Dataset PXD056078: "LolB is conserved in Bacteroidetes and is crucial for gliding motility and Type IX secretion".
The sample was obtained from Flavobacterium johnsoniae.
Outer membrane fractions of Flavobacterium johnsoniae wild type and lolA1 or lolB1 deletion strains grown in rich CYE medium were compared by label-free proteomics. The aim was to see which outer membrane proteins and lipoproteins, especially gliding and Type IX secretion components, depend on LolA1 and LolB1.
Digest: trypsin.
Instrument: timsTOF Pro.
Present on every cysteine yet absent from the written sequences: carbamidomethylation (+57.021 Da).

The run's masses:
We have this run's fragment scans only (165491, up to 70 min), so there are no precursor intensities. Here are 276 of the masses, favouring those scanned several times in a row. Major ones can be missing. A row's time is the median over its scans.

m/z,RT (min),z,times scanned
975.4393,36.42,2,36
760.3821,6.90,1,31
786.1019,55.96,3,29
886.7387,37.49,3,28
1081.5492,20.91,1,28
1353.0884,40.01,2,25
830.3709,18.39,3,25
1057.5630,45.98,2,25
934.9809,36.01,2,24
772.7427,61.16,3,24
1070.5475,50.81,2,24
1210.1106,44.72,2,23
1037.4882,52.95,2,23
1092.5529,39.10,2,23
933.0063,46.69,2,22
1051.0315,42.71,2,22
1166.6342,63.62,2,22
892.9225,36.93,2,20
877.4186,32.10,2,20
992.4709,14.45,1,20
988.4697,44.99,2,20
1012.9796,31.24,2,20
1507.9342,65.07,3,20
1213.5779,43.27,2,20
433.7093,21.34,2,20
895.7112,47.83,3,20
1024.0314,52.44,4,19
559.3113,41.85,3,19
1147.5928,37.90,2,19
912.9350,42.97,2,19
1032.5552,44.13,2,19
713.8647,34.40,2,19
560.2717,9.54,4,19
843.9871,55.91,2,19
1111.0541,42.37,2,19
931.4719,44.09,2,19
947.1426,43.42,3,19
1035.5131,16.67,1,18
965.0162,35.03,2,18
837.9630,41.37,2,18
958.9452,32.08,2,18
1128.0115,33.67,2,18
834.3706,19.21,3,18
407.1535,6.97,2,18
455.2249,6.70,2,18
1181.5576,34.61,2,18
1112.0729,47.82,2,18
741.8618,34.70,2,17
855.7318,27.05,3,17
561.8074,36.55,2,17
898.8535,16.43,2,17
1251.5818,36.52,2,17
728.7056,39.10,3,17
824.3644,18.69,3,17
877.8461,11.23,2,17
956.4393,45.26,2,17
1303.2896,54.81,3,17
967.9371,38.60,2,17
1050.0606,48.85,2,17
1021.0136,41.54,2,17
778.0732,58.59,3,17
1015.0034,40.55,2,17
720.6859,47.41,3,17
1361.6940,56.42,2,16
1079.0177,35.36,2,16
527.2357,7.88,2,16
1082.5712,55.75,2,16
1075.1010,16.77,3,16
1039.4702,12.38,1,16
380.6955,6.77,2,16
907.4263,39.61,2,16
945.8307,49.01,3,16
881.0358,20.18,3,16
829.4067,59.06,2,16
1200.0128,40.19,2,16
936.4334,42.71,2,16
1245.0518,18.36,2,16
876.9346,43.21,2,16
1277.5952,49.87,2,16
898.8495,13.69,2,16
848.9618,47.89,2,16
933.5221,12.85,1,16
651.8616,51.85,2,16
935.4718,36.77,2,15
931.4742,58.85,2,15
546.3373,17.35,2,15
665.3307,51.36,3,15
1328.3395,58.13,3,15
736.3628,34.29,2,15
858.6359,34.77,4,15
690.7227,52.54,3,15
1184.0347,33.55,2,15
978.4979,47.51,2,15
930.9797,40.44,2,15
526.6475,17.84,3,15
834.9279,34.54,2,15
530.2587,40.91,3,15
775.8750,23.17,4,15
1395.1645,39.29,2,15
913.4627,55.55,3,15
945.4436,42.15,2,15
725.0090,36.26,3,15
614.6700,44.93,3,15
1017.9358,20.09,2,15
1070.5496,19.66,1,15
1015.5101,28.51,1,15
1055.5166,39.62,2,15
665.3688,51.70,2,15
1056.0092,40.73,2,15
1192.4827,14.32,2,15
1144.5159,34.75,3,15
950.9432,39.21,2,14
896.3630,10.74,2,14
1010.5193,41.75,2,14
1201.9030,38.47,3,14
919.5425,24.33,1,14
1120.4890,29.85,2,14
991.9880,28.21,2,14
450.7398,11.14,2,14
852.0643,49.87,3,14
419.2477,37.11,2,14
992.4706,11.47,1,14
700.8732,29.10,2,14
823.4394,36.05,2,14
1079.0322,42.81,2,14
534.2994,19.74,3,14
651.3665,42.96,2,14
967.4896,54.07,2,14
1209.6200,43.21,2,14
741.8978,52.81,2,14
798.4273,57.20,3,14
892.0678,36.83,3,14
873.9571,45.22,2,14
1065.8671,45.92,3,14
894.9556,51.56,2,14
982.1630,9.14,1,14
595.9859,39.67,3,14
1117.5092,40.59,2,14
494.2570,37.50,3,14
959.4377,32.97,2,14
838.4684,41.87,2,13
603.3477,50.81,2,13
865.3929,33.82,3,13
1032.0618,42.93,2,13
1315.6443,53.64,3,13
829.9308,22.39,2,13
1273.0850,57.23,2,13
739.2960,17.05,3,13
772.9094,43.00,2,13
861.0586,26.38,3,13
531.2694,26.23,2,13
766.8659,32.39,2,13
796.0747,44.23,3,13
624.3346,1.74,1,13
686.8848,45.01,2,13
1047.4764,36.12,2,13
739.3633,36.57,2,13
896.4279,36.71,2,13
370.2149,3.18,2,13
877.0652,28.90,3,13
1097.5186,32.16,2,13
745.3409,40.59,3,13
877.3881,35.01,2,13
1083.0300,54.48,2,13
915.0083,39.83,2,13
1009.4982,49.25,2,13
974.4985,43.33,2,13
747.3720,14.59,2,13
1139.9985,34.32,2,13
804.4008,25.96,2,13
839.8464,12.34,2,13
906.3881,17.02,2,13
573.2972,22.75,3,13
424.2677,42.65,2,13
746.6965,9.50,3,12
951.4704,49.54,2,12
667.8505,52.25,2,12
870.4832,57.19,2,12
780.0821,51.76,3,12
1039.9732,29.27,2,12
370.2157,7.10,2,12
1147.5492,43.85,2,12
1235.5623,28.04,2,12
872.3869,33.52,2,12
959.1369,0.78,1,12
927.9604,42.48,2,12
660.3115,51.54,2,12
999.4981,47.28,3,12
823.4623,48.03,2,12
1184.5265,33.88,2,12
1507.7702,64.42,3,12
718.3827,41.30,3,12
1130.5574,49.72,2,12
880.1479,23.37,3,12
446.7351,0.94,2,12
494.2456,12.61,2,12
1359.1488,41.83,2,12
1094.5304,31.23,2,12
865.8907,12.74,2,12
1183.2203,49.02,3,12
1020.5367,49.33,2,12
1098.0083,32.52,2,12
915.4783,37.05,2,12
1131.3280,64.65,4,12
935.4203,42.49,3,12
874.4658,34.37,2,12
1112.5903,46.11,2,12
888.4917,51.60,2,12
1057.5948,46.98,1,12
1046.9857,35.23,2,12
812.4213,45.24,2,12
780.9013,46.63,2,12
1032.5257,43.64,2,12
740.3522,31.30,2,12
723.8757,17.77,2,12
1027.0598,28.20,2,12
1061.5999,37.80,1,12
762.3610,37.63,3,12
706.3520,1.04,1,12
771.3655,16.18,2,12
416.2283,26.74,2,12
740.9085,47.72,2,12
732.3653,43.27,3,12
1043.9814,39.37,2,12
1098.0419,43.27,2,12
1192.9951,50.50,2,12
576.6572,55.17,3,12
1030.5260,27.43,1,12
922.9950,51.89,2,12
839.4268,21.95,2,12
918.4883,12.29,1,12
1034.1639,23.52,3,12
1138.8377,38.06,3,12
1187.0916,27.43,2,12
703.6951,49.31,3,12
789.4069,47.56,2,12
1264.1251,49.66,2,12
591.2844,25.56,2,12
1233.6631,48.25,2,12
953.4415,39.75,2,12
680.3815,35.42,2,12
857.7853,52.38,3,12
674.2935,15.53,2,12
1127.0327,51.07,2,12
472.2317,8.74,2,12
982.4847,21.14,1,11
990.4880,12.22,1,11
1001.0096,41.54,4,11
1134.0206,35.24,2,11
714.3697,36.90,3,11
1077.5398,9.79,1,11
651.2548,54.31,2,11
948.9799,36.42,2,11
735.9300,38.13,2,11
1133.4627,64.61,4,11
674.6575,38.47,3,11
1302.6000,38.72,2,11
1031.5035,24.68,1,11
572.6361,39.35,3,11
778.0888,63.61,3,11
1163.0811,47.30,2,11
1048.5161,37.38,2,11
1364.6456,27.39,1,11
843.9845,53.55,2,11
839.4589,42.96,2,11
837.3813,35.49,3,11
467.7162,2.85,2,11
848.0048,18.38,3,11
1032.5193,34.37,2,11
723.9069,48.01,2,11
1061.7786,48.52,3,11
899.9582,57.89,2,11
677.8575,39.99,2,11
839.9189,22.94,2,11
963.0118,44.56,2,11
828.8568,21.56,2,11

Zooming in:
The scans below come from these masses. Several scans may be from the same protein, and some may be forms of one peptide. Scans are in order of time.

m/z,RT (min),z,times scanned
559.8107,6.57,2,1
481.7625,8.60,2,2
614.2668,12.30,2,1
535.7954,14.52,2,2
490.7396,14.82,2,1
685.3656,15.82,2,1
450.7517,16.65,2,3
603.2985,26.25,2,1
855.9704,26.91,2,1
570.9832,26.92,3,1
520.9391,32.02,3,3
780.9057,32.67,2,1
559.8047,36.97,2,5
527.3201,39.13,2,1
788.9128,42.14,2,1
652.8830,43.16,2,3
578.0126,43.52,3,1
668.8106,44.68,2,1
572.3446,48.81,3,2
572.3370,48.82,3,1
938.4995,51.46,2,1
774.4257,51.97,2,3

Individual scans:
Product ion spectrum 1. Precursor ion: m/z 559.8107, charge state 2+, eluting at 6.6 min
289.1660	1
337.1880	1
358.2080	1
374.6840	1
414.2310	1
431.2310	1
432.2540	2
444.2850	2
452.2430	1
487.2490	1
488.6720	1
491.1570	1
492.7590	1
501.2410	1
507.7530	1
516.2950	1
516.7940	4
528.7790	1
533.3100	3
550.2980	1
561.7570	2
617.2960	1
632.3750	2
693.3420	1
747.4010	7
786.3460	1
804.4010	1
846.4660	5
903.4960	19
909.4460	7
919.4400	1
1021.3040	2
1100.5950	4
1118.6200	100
Identified fragments:
m/z 432.25: y3 +EKR
m/z 533.31: y4 +T
m/z 632.38: y5 +V
m/z 747.40: y6 +D
m/z 846.47: y7 +V
m/z 903.50: y8 +G
m/z 452.24: y8(2+)
m/z 516.30: y9(2+) +K
m/z 487.25: b5
m/z 1118.62: parent
Candidate: SKGVDVTEKR
Estimated confidence: 0.99
Runners-up: none in contention
Protein: Phospholipid/glycerol acyltransferase domain-containing protein (SAMN05444388_105142, A0A1M5NVM8)

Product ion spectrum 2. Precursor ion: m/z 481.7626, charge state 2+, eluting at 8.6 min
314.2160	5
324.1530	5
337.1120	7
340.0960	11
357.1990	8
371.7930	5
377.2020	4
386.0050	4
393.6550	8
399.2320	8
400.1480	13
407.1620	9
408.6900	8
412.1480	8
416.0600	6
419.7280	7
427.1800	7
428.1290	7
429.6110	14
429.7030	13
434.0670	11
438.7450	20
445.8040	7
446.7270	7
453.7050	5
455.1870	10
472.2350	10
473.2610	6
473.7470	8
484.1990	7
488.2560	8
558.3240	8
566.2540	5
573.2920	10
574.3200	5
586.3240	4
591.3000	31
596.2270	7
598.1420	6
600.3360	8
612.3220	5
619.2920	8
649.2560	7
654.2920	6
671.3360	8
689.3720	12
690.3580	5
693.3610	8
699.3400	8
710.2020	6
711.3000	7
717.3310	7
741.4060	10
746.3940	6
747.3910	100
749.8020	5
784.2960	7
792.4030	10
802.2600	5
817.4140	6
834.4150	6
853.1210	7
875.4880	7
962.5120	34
Against scan 1, this peptide measures about 156.10 Da lighter. Moved by the same mass: that scan's y6 to 591.30 (y5 here), y7 to 690.36 (y6 here), y8 to 747.39 (y7 here).
Identified fragments:
m/z 377.20: y3 +TEK
m/z 591.30: y5 +DV
m/z 690.36: y6 +V
m/z 747.39: y7 +G
m/z 875.49: y8 +K
m/z 586.32: b6
m/z 573.29: y5-H2O
m/z 558.32: a6
m/z 962.51: parent
Candidate: SKGVDVTEK
Estimated confidence: 0.99
Runners-up: none in contention
Protein: Phospholipid/glycerol acyltransferase domain-containing protein (SAMN05444388_105142, A0A1M5NVM8)

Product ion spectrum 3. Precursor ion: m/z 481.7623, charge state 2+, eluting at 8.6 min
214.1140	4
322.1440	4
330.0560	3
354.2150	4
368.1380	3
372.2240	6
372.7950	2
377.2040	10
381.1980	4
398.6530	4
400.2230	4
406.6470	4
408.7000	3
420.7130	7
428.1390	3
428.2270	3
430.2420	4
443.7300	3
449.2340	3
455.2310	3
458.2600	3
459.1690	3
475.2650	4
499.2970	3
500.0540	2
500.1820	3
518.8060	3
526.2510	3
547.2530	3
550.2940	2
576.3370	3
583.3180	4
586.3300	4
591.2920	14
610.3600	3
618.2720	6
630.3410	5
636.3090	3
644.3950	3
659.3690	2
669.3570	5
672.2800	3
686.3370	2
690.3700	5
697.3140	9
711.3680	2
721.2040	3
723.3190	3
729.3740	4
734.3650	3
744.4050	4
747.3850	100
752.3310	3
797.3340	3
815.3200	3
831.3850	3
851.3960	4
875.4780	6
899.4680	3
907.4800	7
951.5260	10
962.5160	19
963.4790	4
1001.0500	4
Same precursor as scan 2 and at about the same time. The peaks in common include scan 2's b6, y3, y5, y6, y7 and y8.
Identified fragments:
m/z 377.20: y3 +TEK
m/z 591.29: y5 +DV
m/z 690.37: y6 +V
m/z 747.39: y7 +G
m/z 875.48: y8 +K
m/z 372.22: b4
m/z 586.33: b6 +DV
m/z 458.26: y4-H2O
m/z 729.37: y7-H2O
m/z 354.22: b4-H2O
m/z 669.36: b7-H2O
m/z 962.52: parent
Candidate: SKGVDVTEK
Estimated confidence: 0.99
Runners-up: none in contention
Protein: Phospholipid/glycerol acyltransferase domain-containing protein (SAMN05444388_105142, A0A1M5NVM8)

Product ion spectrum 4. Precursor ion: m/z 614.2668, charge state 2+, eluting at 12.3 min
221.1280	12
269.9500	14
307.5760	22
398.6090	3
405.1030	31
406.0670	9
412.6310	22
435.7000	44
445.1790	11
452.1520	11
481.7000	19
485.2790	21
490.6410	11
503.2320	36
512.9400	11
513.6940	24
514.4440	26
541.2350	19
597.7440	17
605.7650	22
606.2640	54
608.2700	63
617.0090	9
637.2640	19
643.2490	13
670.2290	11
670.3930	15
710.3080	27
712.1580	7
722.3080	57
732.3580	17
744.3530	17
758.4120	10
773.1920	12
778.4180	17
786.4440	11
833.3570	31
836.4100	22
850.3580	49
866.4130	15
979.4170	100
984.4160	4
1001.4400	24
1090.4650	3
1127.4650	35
Identified fragments:
m/z 608.27: y5
m/z 722.31: y6 +N
m/z 850.36: y7 +Q
m/z 979.42: y8 +E
m/z 503.23: y4-H2O
m/z 833.36: y7-NH3
m/z 481.70: y8-NH3(2+)
m/z 221.13: a2
m/z 605.77: parent-NH3(2+)
Candidate: FTEQNSENMK
Estimated confidence: 0.90
Runners-up: none in contention
Protein: DNA recombination protein RmuC (Fjoh_0068, A5FNW9)

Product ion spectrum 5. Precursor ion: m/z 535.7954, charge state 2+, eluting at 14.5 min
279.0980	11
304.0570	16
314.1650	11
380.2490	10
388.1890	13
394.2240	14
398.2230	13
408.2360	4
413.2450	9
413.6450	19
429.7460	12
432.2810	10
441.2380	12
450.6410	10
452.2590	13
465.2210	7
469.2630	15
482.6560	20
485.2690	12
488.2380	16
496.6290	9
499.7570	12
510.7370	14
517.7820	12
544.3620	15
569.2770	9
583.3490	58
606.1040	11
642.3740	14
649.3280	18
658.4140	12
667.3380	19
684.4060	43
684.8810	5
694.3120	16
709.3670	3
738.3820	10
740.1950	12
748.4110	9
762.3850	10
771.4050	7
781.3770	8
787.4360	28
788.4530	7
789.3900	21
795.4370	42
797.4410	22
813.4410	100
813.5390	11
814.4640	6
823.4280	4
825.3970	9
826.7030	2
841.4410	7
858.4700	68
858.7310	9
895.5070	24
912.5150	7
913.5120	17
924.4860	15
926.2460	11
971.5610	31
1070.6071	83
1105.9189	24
Identified fragments:
m/z 583.35: y5
m/z 684.41: y6 +T
m/z 813.44: y7 +E
m/z 912.52: y8 +V
m/z 488.24: b5
m/z 738.38: b7 +LH
m/z 825.40: b8 +S
m/z 924.49: b9 +V
m/z 452.26: y4-H2O
m/z 795.44: y7-H2O
m/z 398.22: y7-H2O(2+)
Candidate: GTVETLHSVK
Estimated confidence: 0.99
Runners-up: none in contention
Protein: Alpha-glycosyltransferase-like protein Glycosyltransferase family 4 (Fjoh_0312, A5FN63)

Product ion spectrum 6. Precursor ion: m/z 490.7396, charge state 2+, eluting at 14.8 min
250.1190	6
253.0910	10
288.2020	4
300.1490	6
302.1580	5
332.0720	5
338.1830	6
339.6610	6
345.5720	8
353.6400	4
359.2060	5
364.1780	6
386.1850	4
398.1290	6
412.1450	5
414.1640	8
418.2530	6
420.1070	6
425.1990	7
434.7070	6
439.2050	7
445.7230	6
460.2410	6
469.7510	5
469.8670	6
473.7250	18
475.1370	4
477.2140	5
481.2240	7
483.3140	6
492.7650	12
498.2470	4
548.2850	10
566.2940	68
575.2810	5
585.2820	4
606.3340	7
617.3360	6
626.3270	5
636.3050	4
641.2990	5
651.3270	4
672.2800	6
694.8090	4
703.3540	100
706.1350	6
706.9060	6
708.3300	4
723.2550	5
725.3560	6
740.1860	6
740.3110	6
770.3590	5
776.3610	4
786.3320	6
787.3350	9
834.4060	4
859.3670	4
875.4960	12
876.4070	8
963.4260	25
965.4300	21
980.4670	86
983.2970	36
Identified fragments: -
Candidate: unassigned

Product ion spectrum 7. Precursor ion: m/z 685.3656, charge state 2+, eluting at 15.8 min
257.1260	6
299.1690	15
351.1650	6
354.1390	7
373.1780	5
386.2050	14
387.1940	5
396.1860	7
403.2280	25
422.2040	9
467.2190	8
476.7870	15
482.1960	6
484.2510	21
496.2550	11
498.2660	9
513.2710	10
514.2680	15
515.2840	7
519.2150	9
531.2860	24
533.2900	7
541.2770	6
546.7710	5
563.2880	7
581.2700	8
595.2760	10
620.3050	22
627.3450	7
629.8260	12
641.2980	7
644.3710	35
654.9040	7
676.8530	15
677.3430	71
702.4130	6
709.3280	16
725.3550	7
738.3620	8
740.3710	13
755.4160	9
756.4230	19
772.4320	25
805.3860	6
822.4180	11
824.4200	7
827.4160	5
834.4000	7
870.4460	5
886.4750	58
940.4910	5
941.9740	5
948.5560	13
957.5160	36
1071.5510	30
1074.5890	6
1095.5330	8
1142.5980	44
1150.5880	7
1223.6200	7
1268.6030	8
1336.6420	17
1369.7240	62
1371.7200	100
Identified fragments:
m/z 403.23: y3 +QQK
m/z 531.29: y4 +Q
m/z 644.37: y5 +L
m/z 772.43: y6 +Q
m/z 886.48: y7 +N
m/z 957.52: y8 +A
m/z 1071.55: y9 +N
m/z 1142.60: y10 +A
m/z 299.17: b3 +LNA
m/z 484.25: b5 +NA
m/z 1095.53: b10
m/z 1223.62: b11 +Q
m/z 386.21: y3-NH3
m/z 514.27: y4-NH3
m/z 627.35: y5-NH3
m/z 755.42: y6-NH3
m/z 940.49: y8-NH3
m/z 563.29: y10-NH3(2+)
m/z 620.31: y11-NH3(2+)
m/z 396.19: b4-NH3
m/z 467.22: b5-NH3
m/z 581.27: b6-NH3
m/z 709.33: b7-NH3
m/z 822.42: b8-NH3
m/z 676.85: parent-NH3(2+)
m/z 1369.72: parent
m/z 257.13: internal QQ
m/z 498.27: internal QLQQ
Candidate: LNANANQLQQQK
Estimated confidence: 0.99
Runners-up: none in contention
Protein: DNA recombination protein RmuC (Fjoh_0068, A5FNW9)

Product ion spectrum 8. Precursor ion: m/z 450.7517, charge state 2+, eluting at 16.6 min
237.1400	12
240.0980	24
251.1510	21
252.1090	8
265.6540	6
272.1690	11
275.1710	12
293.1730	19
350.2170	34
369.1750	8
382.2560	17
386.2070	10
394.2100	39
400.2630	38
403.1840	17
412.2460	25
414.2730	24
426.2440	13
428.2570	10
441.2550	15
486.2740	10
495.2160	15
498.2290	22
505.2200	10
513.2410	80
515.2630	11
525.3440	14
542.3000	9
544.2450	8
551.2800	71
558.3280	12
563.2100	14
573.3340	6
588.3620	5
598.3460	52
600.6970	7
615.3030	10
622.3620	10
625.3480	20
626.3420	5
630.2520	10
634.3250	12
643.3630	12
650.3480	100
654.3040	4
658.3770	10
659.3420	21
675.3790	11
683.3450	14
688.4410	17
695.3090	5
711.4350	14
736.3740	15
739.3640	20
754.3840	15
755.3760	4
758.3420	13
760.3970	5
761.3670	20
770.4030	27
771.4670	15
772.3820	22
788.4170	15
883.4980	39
Identified fragments:
m/z 275.17: y2 +QK
m/z 551.28: y4 +FE
m/z 650.35: y5 +V
m/z 394.21: y6(2+) +H
m/z 251.15: b2 +IH
m/z 350.22: b3 +V
m/z 754.38: b6 +FEQ
m/z 386.21: y3-H2O
m/z 736.37: b6-H2O
m/z 513.24: internal HVFE
Candidate: IHVFEQK
Estimated confidence: 0.95
Runners-up: none in contention
Protein: DNA recombination protein RmuC (Fjoh_0068, A5FNW9)

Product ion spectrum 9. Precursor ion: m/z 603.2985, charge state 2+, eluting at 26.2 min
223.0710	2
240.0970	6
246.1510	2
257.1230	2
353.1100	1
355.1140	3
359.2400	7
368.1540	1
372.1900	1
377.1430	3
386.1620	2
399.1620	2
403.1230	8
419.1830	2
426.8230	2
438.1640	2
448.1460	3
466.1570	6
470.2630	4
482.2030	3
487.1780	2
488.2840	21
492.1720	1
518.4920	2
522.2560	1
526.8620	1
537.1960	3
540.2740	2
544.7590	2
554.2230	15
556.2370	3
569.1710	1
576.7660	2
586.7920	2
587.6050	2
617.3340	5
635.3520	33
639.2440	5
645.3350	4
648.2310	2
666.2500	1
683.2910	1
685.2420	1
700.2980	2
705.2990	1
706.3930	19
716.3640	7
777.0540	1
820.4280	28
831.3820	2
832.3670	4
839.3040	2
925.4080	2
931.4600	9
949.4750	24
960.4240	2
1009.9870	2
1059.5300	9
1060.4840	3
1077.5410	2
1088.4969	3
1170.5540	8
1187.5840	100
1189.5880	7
Identified fragments:
m/z 359.24: y3 +IAR
m/z 488.28: y4 +E
m/z 635.35: y5 +F
m/z 706.39: y6 +A
m/z 820.43: y7 +N
m/z 949.48: y8 +E
m/z 1077.54: y9 +Q
m/z 257.12: b2 +QQ
m/z 386.16: b3 +E
m/z 960.42: b8
m/z 470.26: y4-H2O
m/z 617.33: y5-H2O
m/z 931.46: y8-H2O
m/z 1059.53: y9-H2O
m/z 240.10: b2-NH3
m/z 368.15: b3-H2O
m/z 482.20: b4-H2O
m/z 554.22: b5-NH3
m/z 700.30: b6-H2O
Candidate: QQENAFEIAR
Estimated confidence: 0.99
Runners-up: none in contention
Protein: DNA recombination protein RmuC (Fjoh_0068, A5FNW9)

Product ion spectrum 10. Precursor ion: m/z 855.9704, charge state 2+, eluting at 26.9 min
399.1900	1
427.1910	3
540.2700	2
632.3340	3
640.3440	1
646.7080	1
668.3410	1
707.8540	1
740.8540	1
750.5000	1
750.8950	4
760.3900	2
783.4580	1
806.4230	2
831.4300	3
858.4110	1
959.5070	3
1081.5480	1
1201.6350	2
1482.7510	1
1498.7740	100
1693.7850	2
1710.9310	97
Identified fragments:
m/z 632.33: y5
m/z 760.39: y6 +Q
m/z 831.43: y7 +A
m/z 959.51: y8 +K
m/z 1201.64: y10 +EI
m/z 1498.77: y13 +PAE
m/z 806.42: y14(2+) +I
m/z 1710.93: parent
m/z 540.27: internal PAEEI
Candidate: VIPAEEIKAQEELNK
Estimated confidence: 0.99
Runners-up: none in contention
Protein: Phospholipid/glycerol acyltransferase domain-containing protein (SAMN05444388_105142, A0A1M5NVM8)

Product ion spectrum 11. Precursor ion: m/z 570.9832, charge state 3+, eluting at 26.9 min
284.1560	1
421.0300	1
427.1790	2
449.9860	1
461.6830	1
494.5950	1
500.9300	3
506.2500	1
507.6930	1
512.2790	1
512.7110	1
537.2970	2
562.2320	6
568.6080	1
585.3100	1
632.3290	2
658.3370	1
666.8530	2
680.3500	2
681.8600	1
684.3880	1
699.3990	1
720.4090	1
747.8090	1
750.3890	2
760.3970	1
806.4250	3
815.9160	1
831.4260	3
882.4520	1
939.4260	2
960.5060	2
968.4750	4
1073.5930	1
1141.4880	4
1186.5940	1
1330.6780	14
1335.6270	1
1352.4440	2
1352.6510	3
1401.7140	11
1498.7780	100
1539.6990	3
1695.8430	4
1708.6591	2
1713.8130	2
The same neutral mass as scan 10, in a different charge state and at about the same time. Recurring here: scan 10's y5, y6, y7, y13 and y14(2+).
Identified fragments:
m/z 632.33: y5
m/z 760.40: y6 +Q
m/z 831.43: y7 +A
m/z 1330.68: y11
m/z 1401.71: y12 +A
m/z 1498.78: y13 +P
m/z 806.43: y14(2+) +I
Candidate: VIPAEEIKAQEELNK
Estimated confidence: 0.99
Runners-up: none in contention
Protein: Phospholipid/glycerol acyltransferase domain-containing protein (SAMN05444388_105142, A0A1M5NVM8)

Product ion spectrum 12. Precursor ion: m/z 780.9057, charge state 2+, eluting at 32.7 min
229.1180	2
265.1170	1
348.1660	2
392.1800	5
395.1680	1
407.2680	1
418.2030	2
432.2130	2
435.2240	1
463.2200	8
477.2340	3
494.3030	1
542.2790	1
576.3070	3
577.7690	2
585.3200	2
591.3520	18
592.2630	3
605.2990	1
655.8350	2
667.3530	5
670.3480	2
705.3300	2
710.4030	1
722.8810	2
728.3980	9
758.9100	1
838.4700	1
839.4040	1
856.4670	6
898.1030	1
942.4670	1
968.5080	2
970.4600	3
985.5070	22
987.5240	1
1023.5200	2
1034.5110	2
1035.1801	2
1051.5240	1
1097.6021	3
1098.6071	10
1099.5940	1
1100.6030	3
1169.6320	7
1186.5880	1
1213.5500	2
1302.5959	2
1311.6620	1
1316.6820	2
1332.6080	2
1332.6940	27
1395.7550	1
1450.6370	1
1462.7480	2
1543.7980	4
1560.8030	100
Identified fragments:
m/z 407.27: y3 +FLK
m/z 494.30: y4 +S
m/z 591.35: y5 +P
m/z 728.40: y6 +H
m/z 856.47: y7 +Q
m/z 985.51: y8 +E
m/z 1098.61: y9 +I
m/z 1169.63: y10 +A
m/z 585.32: y10(2+)
m/z 1332.69: y11 +Y
m/z 229.12: b2 +VE
m/z 392.18: b3 +Y
m/z 463.22: b4 +A
m/z 576.31: b5 +I
m/z 970.46: b8 +EQH
m/z 577.77: b10(2+) +PS
m/z 710.40: y6-H2O
m/z 838.47: y7-H2O
m/z 435.22: a4
m/z 942.47: a8
m/z 1560.80: parent
m/z 395.17: internal EQH
m/z 477.23: internal EYAI
Candidate: VEYAIEQHPSFLK
Estimated confidence: 0.99
Runners-up: none in contention
Protein: Phospholipid/glycerol acyltransferase domain-containing protein (SAMN05444388_105142, A0A1M5NVM8)

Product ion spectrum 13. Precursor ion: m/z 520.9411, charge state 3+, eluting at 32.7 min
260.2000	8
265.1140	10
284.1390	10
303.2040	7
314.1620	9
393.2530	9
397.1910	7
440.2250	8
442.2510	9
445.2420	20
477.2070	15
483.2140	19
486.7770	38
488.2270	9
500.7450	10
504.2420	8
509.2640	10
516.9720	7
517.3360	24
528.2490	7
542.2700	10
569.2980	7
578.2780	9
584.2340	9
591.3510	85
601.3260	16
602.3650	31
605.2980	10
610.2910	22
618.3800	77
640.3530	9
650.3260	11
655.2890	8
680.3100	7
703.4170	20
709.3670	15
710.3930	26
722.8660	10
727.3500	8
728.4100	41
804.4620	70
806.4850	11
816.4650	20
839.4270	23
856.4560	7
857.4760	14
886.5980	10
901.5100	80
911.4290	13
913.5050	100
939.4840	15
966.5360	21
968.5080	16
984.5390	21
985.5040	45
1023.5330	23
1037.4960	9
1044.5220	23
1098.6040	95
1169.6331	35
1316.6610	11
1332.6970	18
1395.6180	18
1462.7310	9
The same neutral mass as scan 12, in a different charge state and at about the same time. Recurring here: scan 12's y5, y6, y7, y8, y9, y10 and y11.
Identified fragments:
m/z 260.20: y2 +LK
m/z 591.35: y5 +PSF
m/z 728.41: y6 +H
m/z 856.46: y7 +Q
m/z 985.50: y8 +E
m/z 1098.60: y9 +I
m/z 1169.63: y10 +A
m/z 1332.70: y11 +Y
m/z 710.39: y6-H2O
m/z 839.43: y7-NH3
m/z 722.87: y12-NH3(2+)
m/z 445.24: internal PSFL
Candidate: VEYAIEQHPSFLK
Estimated confidence: 0.99
Runners-up: none in contention
Protein: Phospholipid/glycerol acyltransferase domain-containing protein (SAMN05444388_105142, A0A1M5NVM8)

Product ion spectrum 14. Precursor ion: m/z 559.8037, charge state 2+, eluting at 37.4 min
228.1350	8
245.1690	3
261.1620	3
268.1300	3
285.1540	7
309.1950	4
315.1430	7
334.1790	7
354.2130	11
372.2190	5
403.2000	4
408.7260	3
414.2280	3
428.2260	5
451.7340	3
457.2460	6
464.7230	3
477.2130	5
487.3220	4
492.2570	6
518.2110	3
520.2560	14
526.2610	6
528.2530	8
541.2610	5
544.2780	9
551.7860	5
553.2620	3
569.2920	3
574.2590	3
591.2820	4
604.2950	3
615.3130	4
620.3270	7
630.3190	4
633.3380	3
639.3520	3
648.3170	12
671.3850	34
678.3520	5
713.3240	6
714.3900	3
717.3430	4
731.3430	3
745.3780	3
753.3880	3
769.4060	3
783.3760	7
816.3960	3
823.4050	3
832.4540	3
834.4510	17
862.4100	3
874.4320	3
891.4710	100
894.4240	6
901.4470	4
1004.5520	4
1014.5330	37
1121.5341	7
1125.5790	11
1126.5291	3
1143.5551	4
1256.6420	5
Identified fragments:
m/z 372.22: y3 +QPK
m/z 671.39: y5 +LW
m/z 834.45: y6 +Y
m/z 891.47: y7 +G
m/z 1004.55: y8 +I
m/z 228.14: b2 +NI
m/z 285.15: b3 +G
m/z 354.21: y3-H2O
m/z 874.43: y7-NH3
m/z 268.13: b3-NH3
m/z 544.28: b5-NH3
m/z 428.23: internal LWQ
m/z 520.26: internal GYLW
Candidate: NIGYLWQPK
Estimated confidence: 0.99
Runners-up: none in contention
Protein: Phospholipid/glycerol acyltransferase domain-containing protein (SAMN05444388_105142, A0A1M5NVM8)

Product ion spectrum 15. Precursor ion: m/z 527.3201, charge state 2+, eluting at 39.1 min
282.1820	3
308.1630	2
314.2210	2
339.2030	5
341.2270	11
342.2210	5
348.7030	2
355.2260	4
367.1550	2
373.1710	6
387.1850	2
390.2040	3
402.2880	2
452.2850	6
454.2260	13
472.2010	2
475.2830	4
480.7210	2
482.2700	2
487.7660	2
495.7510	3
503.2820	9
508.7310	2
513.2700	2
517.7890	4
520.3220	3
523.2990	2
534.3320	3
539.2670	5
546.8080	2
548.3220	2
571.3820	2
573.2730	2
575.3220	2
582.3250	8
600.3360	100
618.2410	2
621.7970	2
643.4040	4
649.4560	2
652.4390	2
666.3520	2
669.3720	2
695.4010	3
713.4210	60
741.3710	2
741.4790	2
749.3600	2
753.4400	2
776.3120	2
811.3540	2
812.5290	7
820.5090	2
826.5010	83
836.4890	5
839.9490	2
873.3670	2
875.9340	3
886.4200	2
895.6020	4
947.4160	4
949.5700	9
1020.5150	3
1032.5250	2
Identified fragments:
m/z 390.20: y3 +QDK
m/z 503.28: y4 +L
m/z 600.34: y5 +P
m/z 713.42: y6 +L
m/z 826.50: y7 +L
m/z 373.17: y3-NH3
m/z 582.33: y5-H2O
m/z 695.40: y6-H2O
m/z 348.70: y6-NH3(2+)
m/z 534.33: b5-NH3
m/z 339.20: internal PLQ
m/z 452.29: internal LPLQ
Candidate: NILLPLQDK
Estimated confidence: 0.99
Runners-up: none in contention
Protein: DNA recombination protein RmuC (Fjoh_0068, A5FNW9)

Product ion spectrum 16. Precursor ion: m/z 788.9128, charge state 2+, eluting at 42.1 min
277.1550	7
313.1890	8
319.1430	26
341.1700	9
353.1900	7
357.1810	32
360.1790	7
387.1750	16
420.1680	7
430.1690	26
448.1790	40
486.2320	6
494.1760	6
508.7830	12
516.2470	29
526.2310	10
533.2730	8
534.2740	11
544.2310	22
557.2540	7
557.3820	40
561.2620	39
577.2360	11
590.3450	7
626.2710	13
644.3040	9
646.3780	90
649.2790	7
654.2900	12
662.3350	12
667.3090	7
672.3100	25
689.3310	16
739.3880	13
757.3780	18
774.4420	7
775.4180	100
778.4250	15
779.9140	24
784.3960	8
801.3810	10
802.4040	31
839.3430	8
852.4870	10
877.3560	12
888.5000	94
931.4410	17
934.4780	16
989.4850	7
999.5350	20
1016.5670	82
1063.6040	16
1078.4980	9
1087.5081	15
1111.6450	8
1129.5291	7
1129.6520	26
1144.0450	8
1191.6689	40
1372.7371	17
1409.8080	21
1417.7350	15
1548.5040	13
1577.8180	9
Identified fragments:
m/z 646.38: y6
m/z 775.42: y7 +E
m/z 888.50: y8 +I
m/z 1016.57: y9 +Q
m/z 508.78: y9(2+)
m/z 1129.65: y10 +L
m/z 1372.74: y12 +NE
m/z 319.14: b3 +GFN
m/z 448.18: b4 +E
m/z 561.26: b5 +L
m/z 689.33: b6 +Q
m/z 802.40: b7 +I
m/z 931.44: b8 +E
m/z 999.54: y9-NH3
m/z 1111.65: y10-H2O
m/z 430.17: b4-H2O
m/z 544.23: b5-NH3
m/z 672.31: b6-NH3
m/z 784.40: b7-H2O
m/z 533.27: a5
m/z 779.91: parent-H2O(2+)
Candidate: GFNELQIEGSEIIK
Estimated confidence: 0.99
Runners-up: none in contention
Protein: Phospholipid/glycerol acyltransferase domain-containing protein (SAMN05444388_105142, A0A1M5NVM8)

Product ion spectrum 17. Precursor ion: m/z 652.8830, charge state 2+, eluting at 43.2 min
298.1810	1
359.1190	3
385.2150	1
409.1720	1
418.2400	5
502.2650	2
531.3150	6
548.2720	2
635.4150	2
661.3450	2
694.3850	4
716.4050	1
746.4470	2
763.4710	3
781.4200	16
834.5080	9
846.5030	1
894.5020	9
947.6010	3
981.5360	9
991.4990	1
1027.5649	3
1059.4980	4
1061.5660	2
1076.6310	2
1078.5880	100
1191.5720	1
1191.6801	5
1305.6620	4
Identified fragments:
m/z 1078.59: y10
m/z 1191.68: y11 +L
m/z 385.22: y3-H2O
m/z 1061.57: y10-NH3
Candidate: ILAYVGAITVER
Estimated confidence: 0.60
Runners-up: anything else 0.40
Protein: Phospholipid/glycerol acyltransferase domain-containing protein (SAMN05444388_105142, A0A1M5NVM8), if the peptide is right

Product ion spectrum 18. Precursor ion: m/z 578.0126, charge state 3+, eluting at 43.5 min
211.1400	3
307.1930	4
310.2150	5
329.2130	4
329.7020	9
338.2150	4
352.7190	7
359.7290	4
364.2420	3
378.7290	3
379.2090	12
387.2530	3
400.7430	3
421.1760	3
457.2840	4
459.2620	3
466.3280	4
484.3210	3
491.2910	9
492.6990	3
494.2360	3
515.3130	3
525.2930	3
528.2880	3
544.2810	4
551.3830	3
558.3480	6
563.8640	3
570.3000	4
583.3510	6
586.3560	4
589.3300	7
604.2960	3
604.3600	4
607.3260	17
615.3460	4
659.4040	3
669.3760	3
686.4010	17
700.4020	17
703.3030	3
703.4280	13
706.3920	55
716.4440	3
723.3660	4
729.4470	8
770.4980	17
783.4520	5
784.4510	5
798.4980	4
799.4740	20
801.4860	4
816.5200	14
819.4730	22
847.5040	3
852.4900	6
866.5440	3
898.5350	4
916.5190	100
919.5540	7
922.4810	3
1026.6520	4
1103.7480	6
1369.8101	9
Identified fragments:
m/z 379.21: y3 +GFR
m/z 494.24: y4 +D
m/z 607.33: y5 +I
m/z 706.39: y6 +V
m/z 819.47: y7 +I
m/z 916.52: y8 +P
m/z 515.31: y9(2+) +I
m/z 604.36: b5
m/z 703.43: b6 +V
m/z 816.52: b7 +I
m/z 457.28: b8(2+) +P
m/z 1026.65: b9 +I
m/z 586.36: b5-H2O
m/z 686.40: b6-NH3
m/z 798.50: b7-H2O
m/z 799.47: b7-NH3
m/z 310.22: internal PIV
Candidate: QHKPIVIPIVIDGFR
Estimated confidence: 0.99
Runners-up: none in contention
Protein: Phospholipid/glycerol acyltransferase domain-containing protein (SAMN05444388_105142, A0A1M5NVM8)

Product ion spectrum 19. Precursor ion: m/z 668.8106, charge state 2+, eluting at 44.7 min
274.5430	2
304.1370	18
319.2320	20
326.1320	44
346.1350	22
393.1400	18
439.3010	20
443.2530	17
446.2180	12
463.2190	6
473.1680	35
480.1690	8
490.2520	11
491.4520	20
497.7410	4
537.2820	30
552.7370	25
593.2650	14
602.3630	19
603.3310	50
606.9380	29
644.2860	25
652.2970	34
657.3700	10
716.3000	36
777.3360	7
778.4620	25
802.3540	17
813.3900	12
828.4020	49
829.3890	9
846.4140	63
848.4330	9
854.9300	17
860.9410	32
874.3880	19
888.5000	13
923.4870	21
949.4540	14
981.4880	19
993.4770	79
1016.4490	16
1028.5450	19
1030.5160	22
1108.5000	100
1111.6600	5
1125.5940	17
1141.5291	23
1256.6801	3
Identified fragments:
m/z 603.33: y4
m/z 846.41: y6 +EN
m/z 993.48: y7 +F
m/z 1108.50: y8 +D
m/z 828.40: y6-H2O
m/z 326.13: b3-H2O
m/z 716.30: b6-H2O
m/z 829.39: b7-H2O
m/z 1016.45: b8-NH3
Candidate: EVDFENLWER
Estimated confidence: 0.90
Runners-up: none in contention
Protein: DNA recombination protein RmuC (Fjoh_0068, A5FNW9)

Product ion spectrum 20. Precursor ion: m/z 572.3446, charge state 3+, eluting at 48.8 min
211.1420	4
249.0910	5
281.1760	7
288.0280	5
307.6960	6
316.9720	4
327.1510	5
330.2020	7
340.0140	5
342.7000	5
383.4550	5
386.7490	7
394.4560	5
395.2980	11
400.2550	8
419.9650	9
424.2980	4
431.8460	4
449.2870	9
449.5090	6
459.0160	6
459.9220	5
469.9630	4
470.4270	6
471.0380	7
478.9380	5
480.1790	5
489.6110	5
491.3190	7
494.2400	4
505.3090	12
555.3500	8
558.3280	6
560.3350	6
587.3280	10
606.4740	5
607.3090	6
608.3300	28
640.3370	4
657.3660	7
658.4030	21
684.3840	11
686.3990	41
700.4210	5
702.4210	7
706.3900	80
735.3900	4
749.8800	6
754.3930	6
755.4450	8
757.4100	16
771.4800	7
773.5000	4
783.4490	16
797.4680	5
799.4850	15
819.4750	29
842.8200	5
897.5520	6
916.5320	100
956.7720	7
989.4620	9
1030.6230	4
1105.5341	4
Against scan 18, this peptide measures about 17.00 Da lighter. The peaks in common include scan 18's y4, y6, y7 and y8.
Identified fragments:
m/z 494.24: y4
m/z 607.31: y5 +I
m/z 706.39: y6 +V
m/z 819.48: y7 +I
m/z 916.53: y8 +P
m/z 587.33: b5
m/z 686.40: b6 +V
m/z 799.49: b7 +I
m/z 505.31: b9(2+) +PI
m/z 658.40: a6
Candidate: (pyro)-QHKPIVIPIVIDGFR
Estimated confidence: 0.90
Runners-up: none in contention
Protein: Phospholipid/glycerol acyltransferase domain-containing protein (SAMN05444388_105142, A0A1M5NVM8)

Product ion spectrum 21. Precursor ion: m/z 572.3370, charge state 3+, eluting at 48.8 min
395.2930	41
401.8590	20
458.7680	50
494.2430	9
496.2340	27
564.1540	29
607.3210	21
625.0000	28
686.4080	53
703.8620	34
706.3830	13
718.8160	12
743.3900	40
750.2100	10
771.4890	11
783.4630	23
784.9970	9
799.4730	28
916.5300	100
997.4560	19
Same precursor as scan 20 and at about the same time. The peaks in common include that scan's b6, b7, y4, y5, y6 and y8.
Identified fragments:
m/z 494.24: y4
m/z 607.32: y5 +I
m/z 706.38: y6 +V
m/z 916.53: y8 +PI
m/z 458.77: y8(2+)
m/z 686.41: b6
m/z 799.47: b7 +I
m/z 771.49: a7
Candidate: (pyro)-QHKPIVIPIVIDGFR
Estimated confidence: 0.90
Runners-up: none in contention
Protein: Phospholipid/glycerol acyltransferase domain-containing protein (SAMN05444388_105142, A0A1M5NVM8)

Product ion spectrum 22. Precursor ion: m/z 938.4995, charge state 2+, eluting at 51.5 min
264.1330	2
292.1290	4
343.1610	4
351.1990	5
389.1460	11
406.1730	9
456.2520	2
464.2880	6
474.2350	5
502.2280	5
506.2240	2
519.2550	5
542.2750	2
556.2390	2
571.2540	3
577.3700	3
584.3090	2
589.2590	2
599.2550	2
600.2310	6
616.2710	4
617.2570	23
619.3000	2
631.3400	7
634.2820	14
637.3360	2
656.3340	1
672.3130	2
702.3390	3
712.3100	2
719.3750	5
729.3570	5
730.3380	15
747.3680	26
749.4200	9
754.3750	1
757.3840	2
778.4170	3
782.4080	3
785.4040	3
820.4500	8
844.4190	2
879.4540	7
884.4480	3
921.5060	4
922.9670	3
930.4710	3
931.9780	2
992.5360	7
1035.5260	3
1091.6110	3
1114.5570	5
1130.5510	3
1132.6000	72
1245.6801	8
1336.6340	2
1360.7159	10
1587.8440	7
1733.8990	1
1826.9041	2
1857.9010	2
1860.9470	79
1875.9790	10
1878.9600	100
Identified fragments:
m/z 631.34: y6
m/z 778.42: y7 +F
m/z 879.45: y8 +T
m/z 992.54: y9 +I
m/z 1091.61: y10 +V
m/z 542.28: b5
m/z 884.45: b8 +GWV
m/z 1875.98: parent
Candidate: IALEDGWVITFPQGTTK
Estimated confidence: 0.90
Runners-up: none in contention
Protein: Phospholipid/glycerol acyltransferase domain-containing protein (SAMN05444388_105142, A0A1M5NVM8)

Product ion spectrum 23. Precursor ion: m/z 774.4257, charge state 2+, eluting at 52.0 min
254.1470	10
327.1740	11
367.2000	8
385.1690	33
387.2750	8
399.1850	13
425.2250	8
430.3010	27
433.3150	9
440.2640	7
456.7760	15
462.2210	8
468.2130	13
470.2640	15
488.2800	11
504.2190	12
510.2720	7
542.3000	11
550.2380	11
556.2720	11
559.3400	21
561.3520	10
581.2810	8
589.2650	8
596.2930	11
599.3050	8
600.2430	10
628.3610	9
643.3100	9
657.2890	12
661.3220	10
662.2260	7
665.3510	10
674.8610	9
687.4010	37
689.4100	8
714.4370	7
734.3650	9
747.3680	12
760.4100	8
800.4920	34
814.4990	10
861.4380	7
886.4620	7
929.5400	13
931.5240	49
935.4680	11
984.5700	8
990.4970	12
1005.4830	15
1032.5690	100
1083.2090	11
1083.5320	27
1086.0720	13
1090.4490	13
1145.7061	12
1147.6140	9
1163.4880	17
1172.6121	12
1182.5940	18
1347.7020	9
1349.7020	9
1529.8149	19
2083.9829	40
Identified fragments:
m/z 430.30: y4
m/z 559.34: y5 +E
m/z 687.40: y6 +Q
m/z 800.49: y7 +L
m/z 931.52: y8 +M
m/z 1032.57: y9 +T
m/z 1347.70: y12 +SDL
m/z 861.44: b8
m/z 665.35: y12-H2O(2+)
m/z 385.17: b4-H2O
m/z 599.31: b6-H2O
Candidate: SLSDLTMLQEALVK
Estimated confidence: 0.99
Runners-up: none in contention
Protein: Alpha-glycosyltransferase-like protein Glycosyltransferase family 4 (Fjoh_0312, A5FN63)

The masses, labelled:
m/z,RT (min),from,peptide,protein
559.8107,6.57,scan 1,SKGVDVTEKR,Phospholipid/glycerol acyltransferase domain-containing protein (A0A1M5NVM8)
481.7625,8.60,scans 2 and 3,SKGVDVTEK,Phospholipid/glycerol acyltransferase domain-containing protein (A0A1M5NVM8)
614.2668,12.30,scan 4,FTEQNSENMK,DNA recombination protein RmuC (A5FNW9)
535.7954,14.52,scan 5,GTVETLHSVK,Alpha-glycosyltransferase-like protein Glycosyltransferase family 4 (A5FN63)
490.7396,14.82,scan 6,unknown,-
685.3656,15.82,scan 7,LNANANQLQQQK,DNA recombination protein RmuC (A5FNW9)
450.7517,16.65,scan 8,IHVFEQK,DNA recombination protein RmuC (A5FNW9)
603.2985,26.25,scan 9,QQENAFEIAR,DNA recombination protein RmuC (A5FNW9)
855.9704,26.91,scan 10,VIPAEEIKAQEELNK,Phospholipid/glycerol acyltransferase domain-containing protein (A0A1M5NVM8)
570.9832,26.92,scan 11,VIPAEEIKAQEELNK,Phospholipid/glycerol acyltransferase domain-containing protein (A0A1M5NVM8)
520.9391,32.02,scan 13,VEYAIEQHPSFLK,Phospholipid/glycerol acyltransferase domain-containing protein (A0A1M5NVM8)
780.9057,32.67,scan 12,VEYAIEQHPSFLK,Phospholipid/glycerol acyltransferase domain-containing protein (A0A1M5NVM8)
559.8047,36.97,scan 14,NIGYLWQPK,Phospholipid/glycerol acyltransferase domain-containing protein (A0A1M5NVM8)
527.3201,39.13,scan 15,NILLPLQDK,DNA recombination protein RmuC (A5FNW9)
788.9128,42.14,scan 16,GFNELQIEGSEIIK,Phospholipid/glycerol acyltransferase domain-containing protein (A0A1M5NVM8)
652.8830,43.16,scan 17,ILAYVGAITVER (uncertain),"Phospholipid/glycerol acyltransferase domain-containing protein (A0A1M5NVM8), if the peptide is right"
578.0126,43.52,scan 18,QHKPIVIPIVIDGFR,Phospholipid/glycerol acyltransferase domain-containing protein (A0A1M5NVM8)
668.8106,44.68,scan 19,EVDFENLWER,DNA recombination protein RmuC (A5FNW9)
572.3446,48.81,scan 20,(pyro)-QHKPIVIPIVIDGFR,Phospholipid/glycerol acyltransferase domain-containing protein (A0A1M5NVM8)
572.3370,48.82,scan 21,(pyro)-QHKPIVIPIVIDGFR,Phospholipid/glycerol acyltransferase domain-containing protein (A0A1M5NVM8)
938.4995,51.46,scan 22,IALEDGWVITFPQGTTK,Phospholipid/glycerol acyltransferase domain-containing protein (A0A1M5NVM8)
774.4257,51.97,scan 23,SLSDLTMLQEALVK,Alpha-glycosyltransferase-like protein Glycosyltransferase family 4 (A5FN63)

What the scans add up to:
- Scans 1, 2, 3, 10, 11, 12, 13, 14, 16, 18, 20, 21 and 22: 8 peptides of Phospholipid/glycerol acyltransferase domain-containing protein (SAMN05444388_105142, A0A1M5NVM8). These scans cover residues 33-46, 86-94, 129-138, 150-166, 181-195 and 236-263 of its 269 residues. Scan 17 may belong here too.
- Scans 4, 7, 8, 9, 15 and 19: 6 peptides of DNA recombination protein RmuC (Fjoh_0068, A5FNW9). These scans cover residues 41-52, 91-100, 134-159 and 368-377 of its 457 residues.
- Scans 5 and 23: 2 peptides of Alpha-glycosyltransferase-like protein Glycosyltransferase family 4 (Fjoh_0312, A5FN63). These scans cover residues 36-45 and 338-351 of its 380 residues.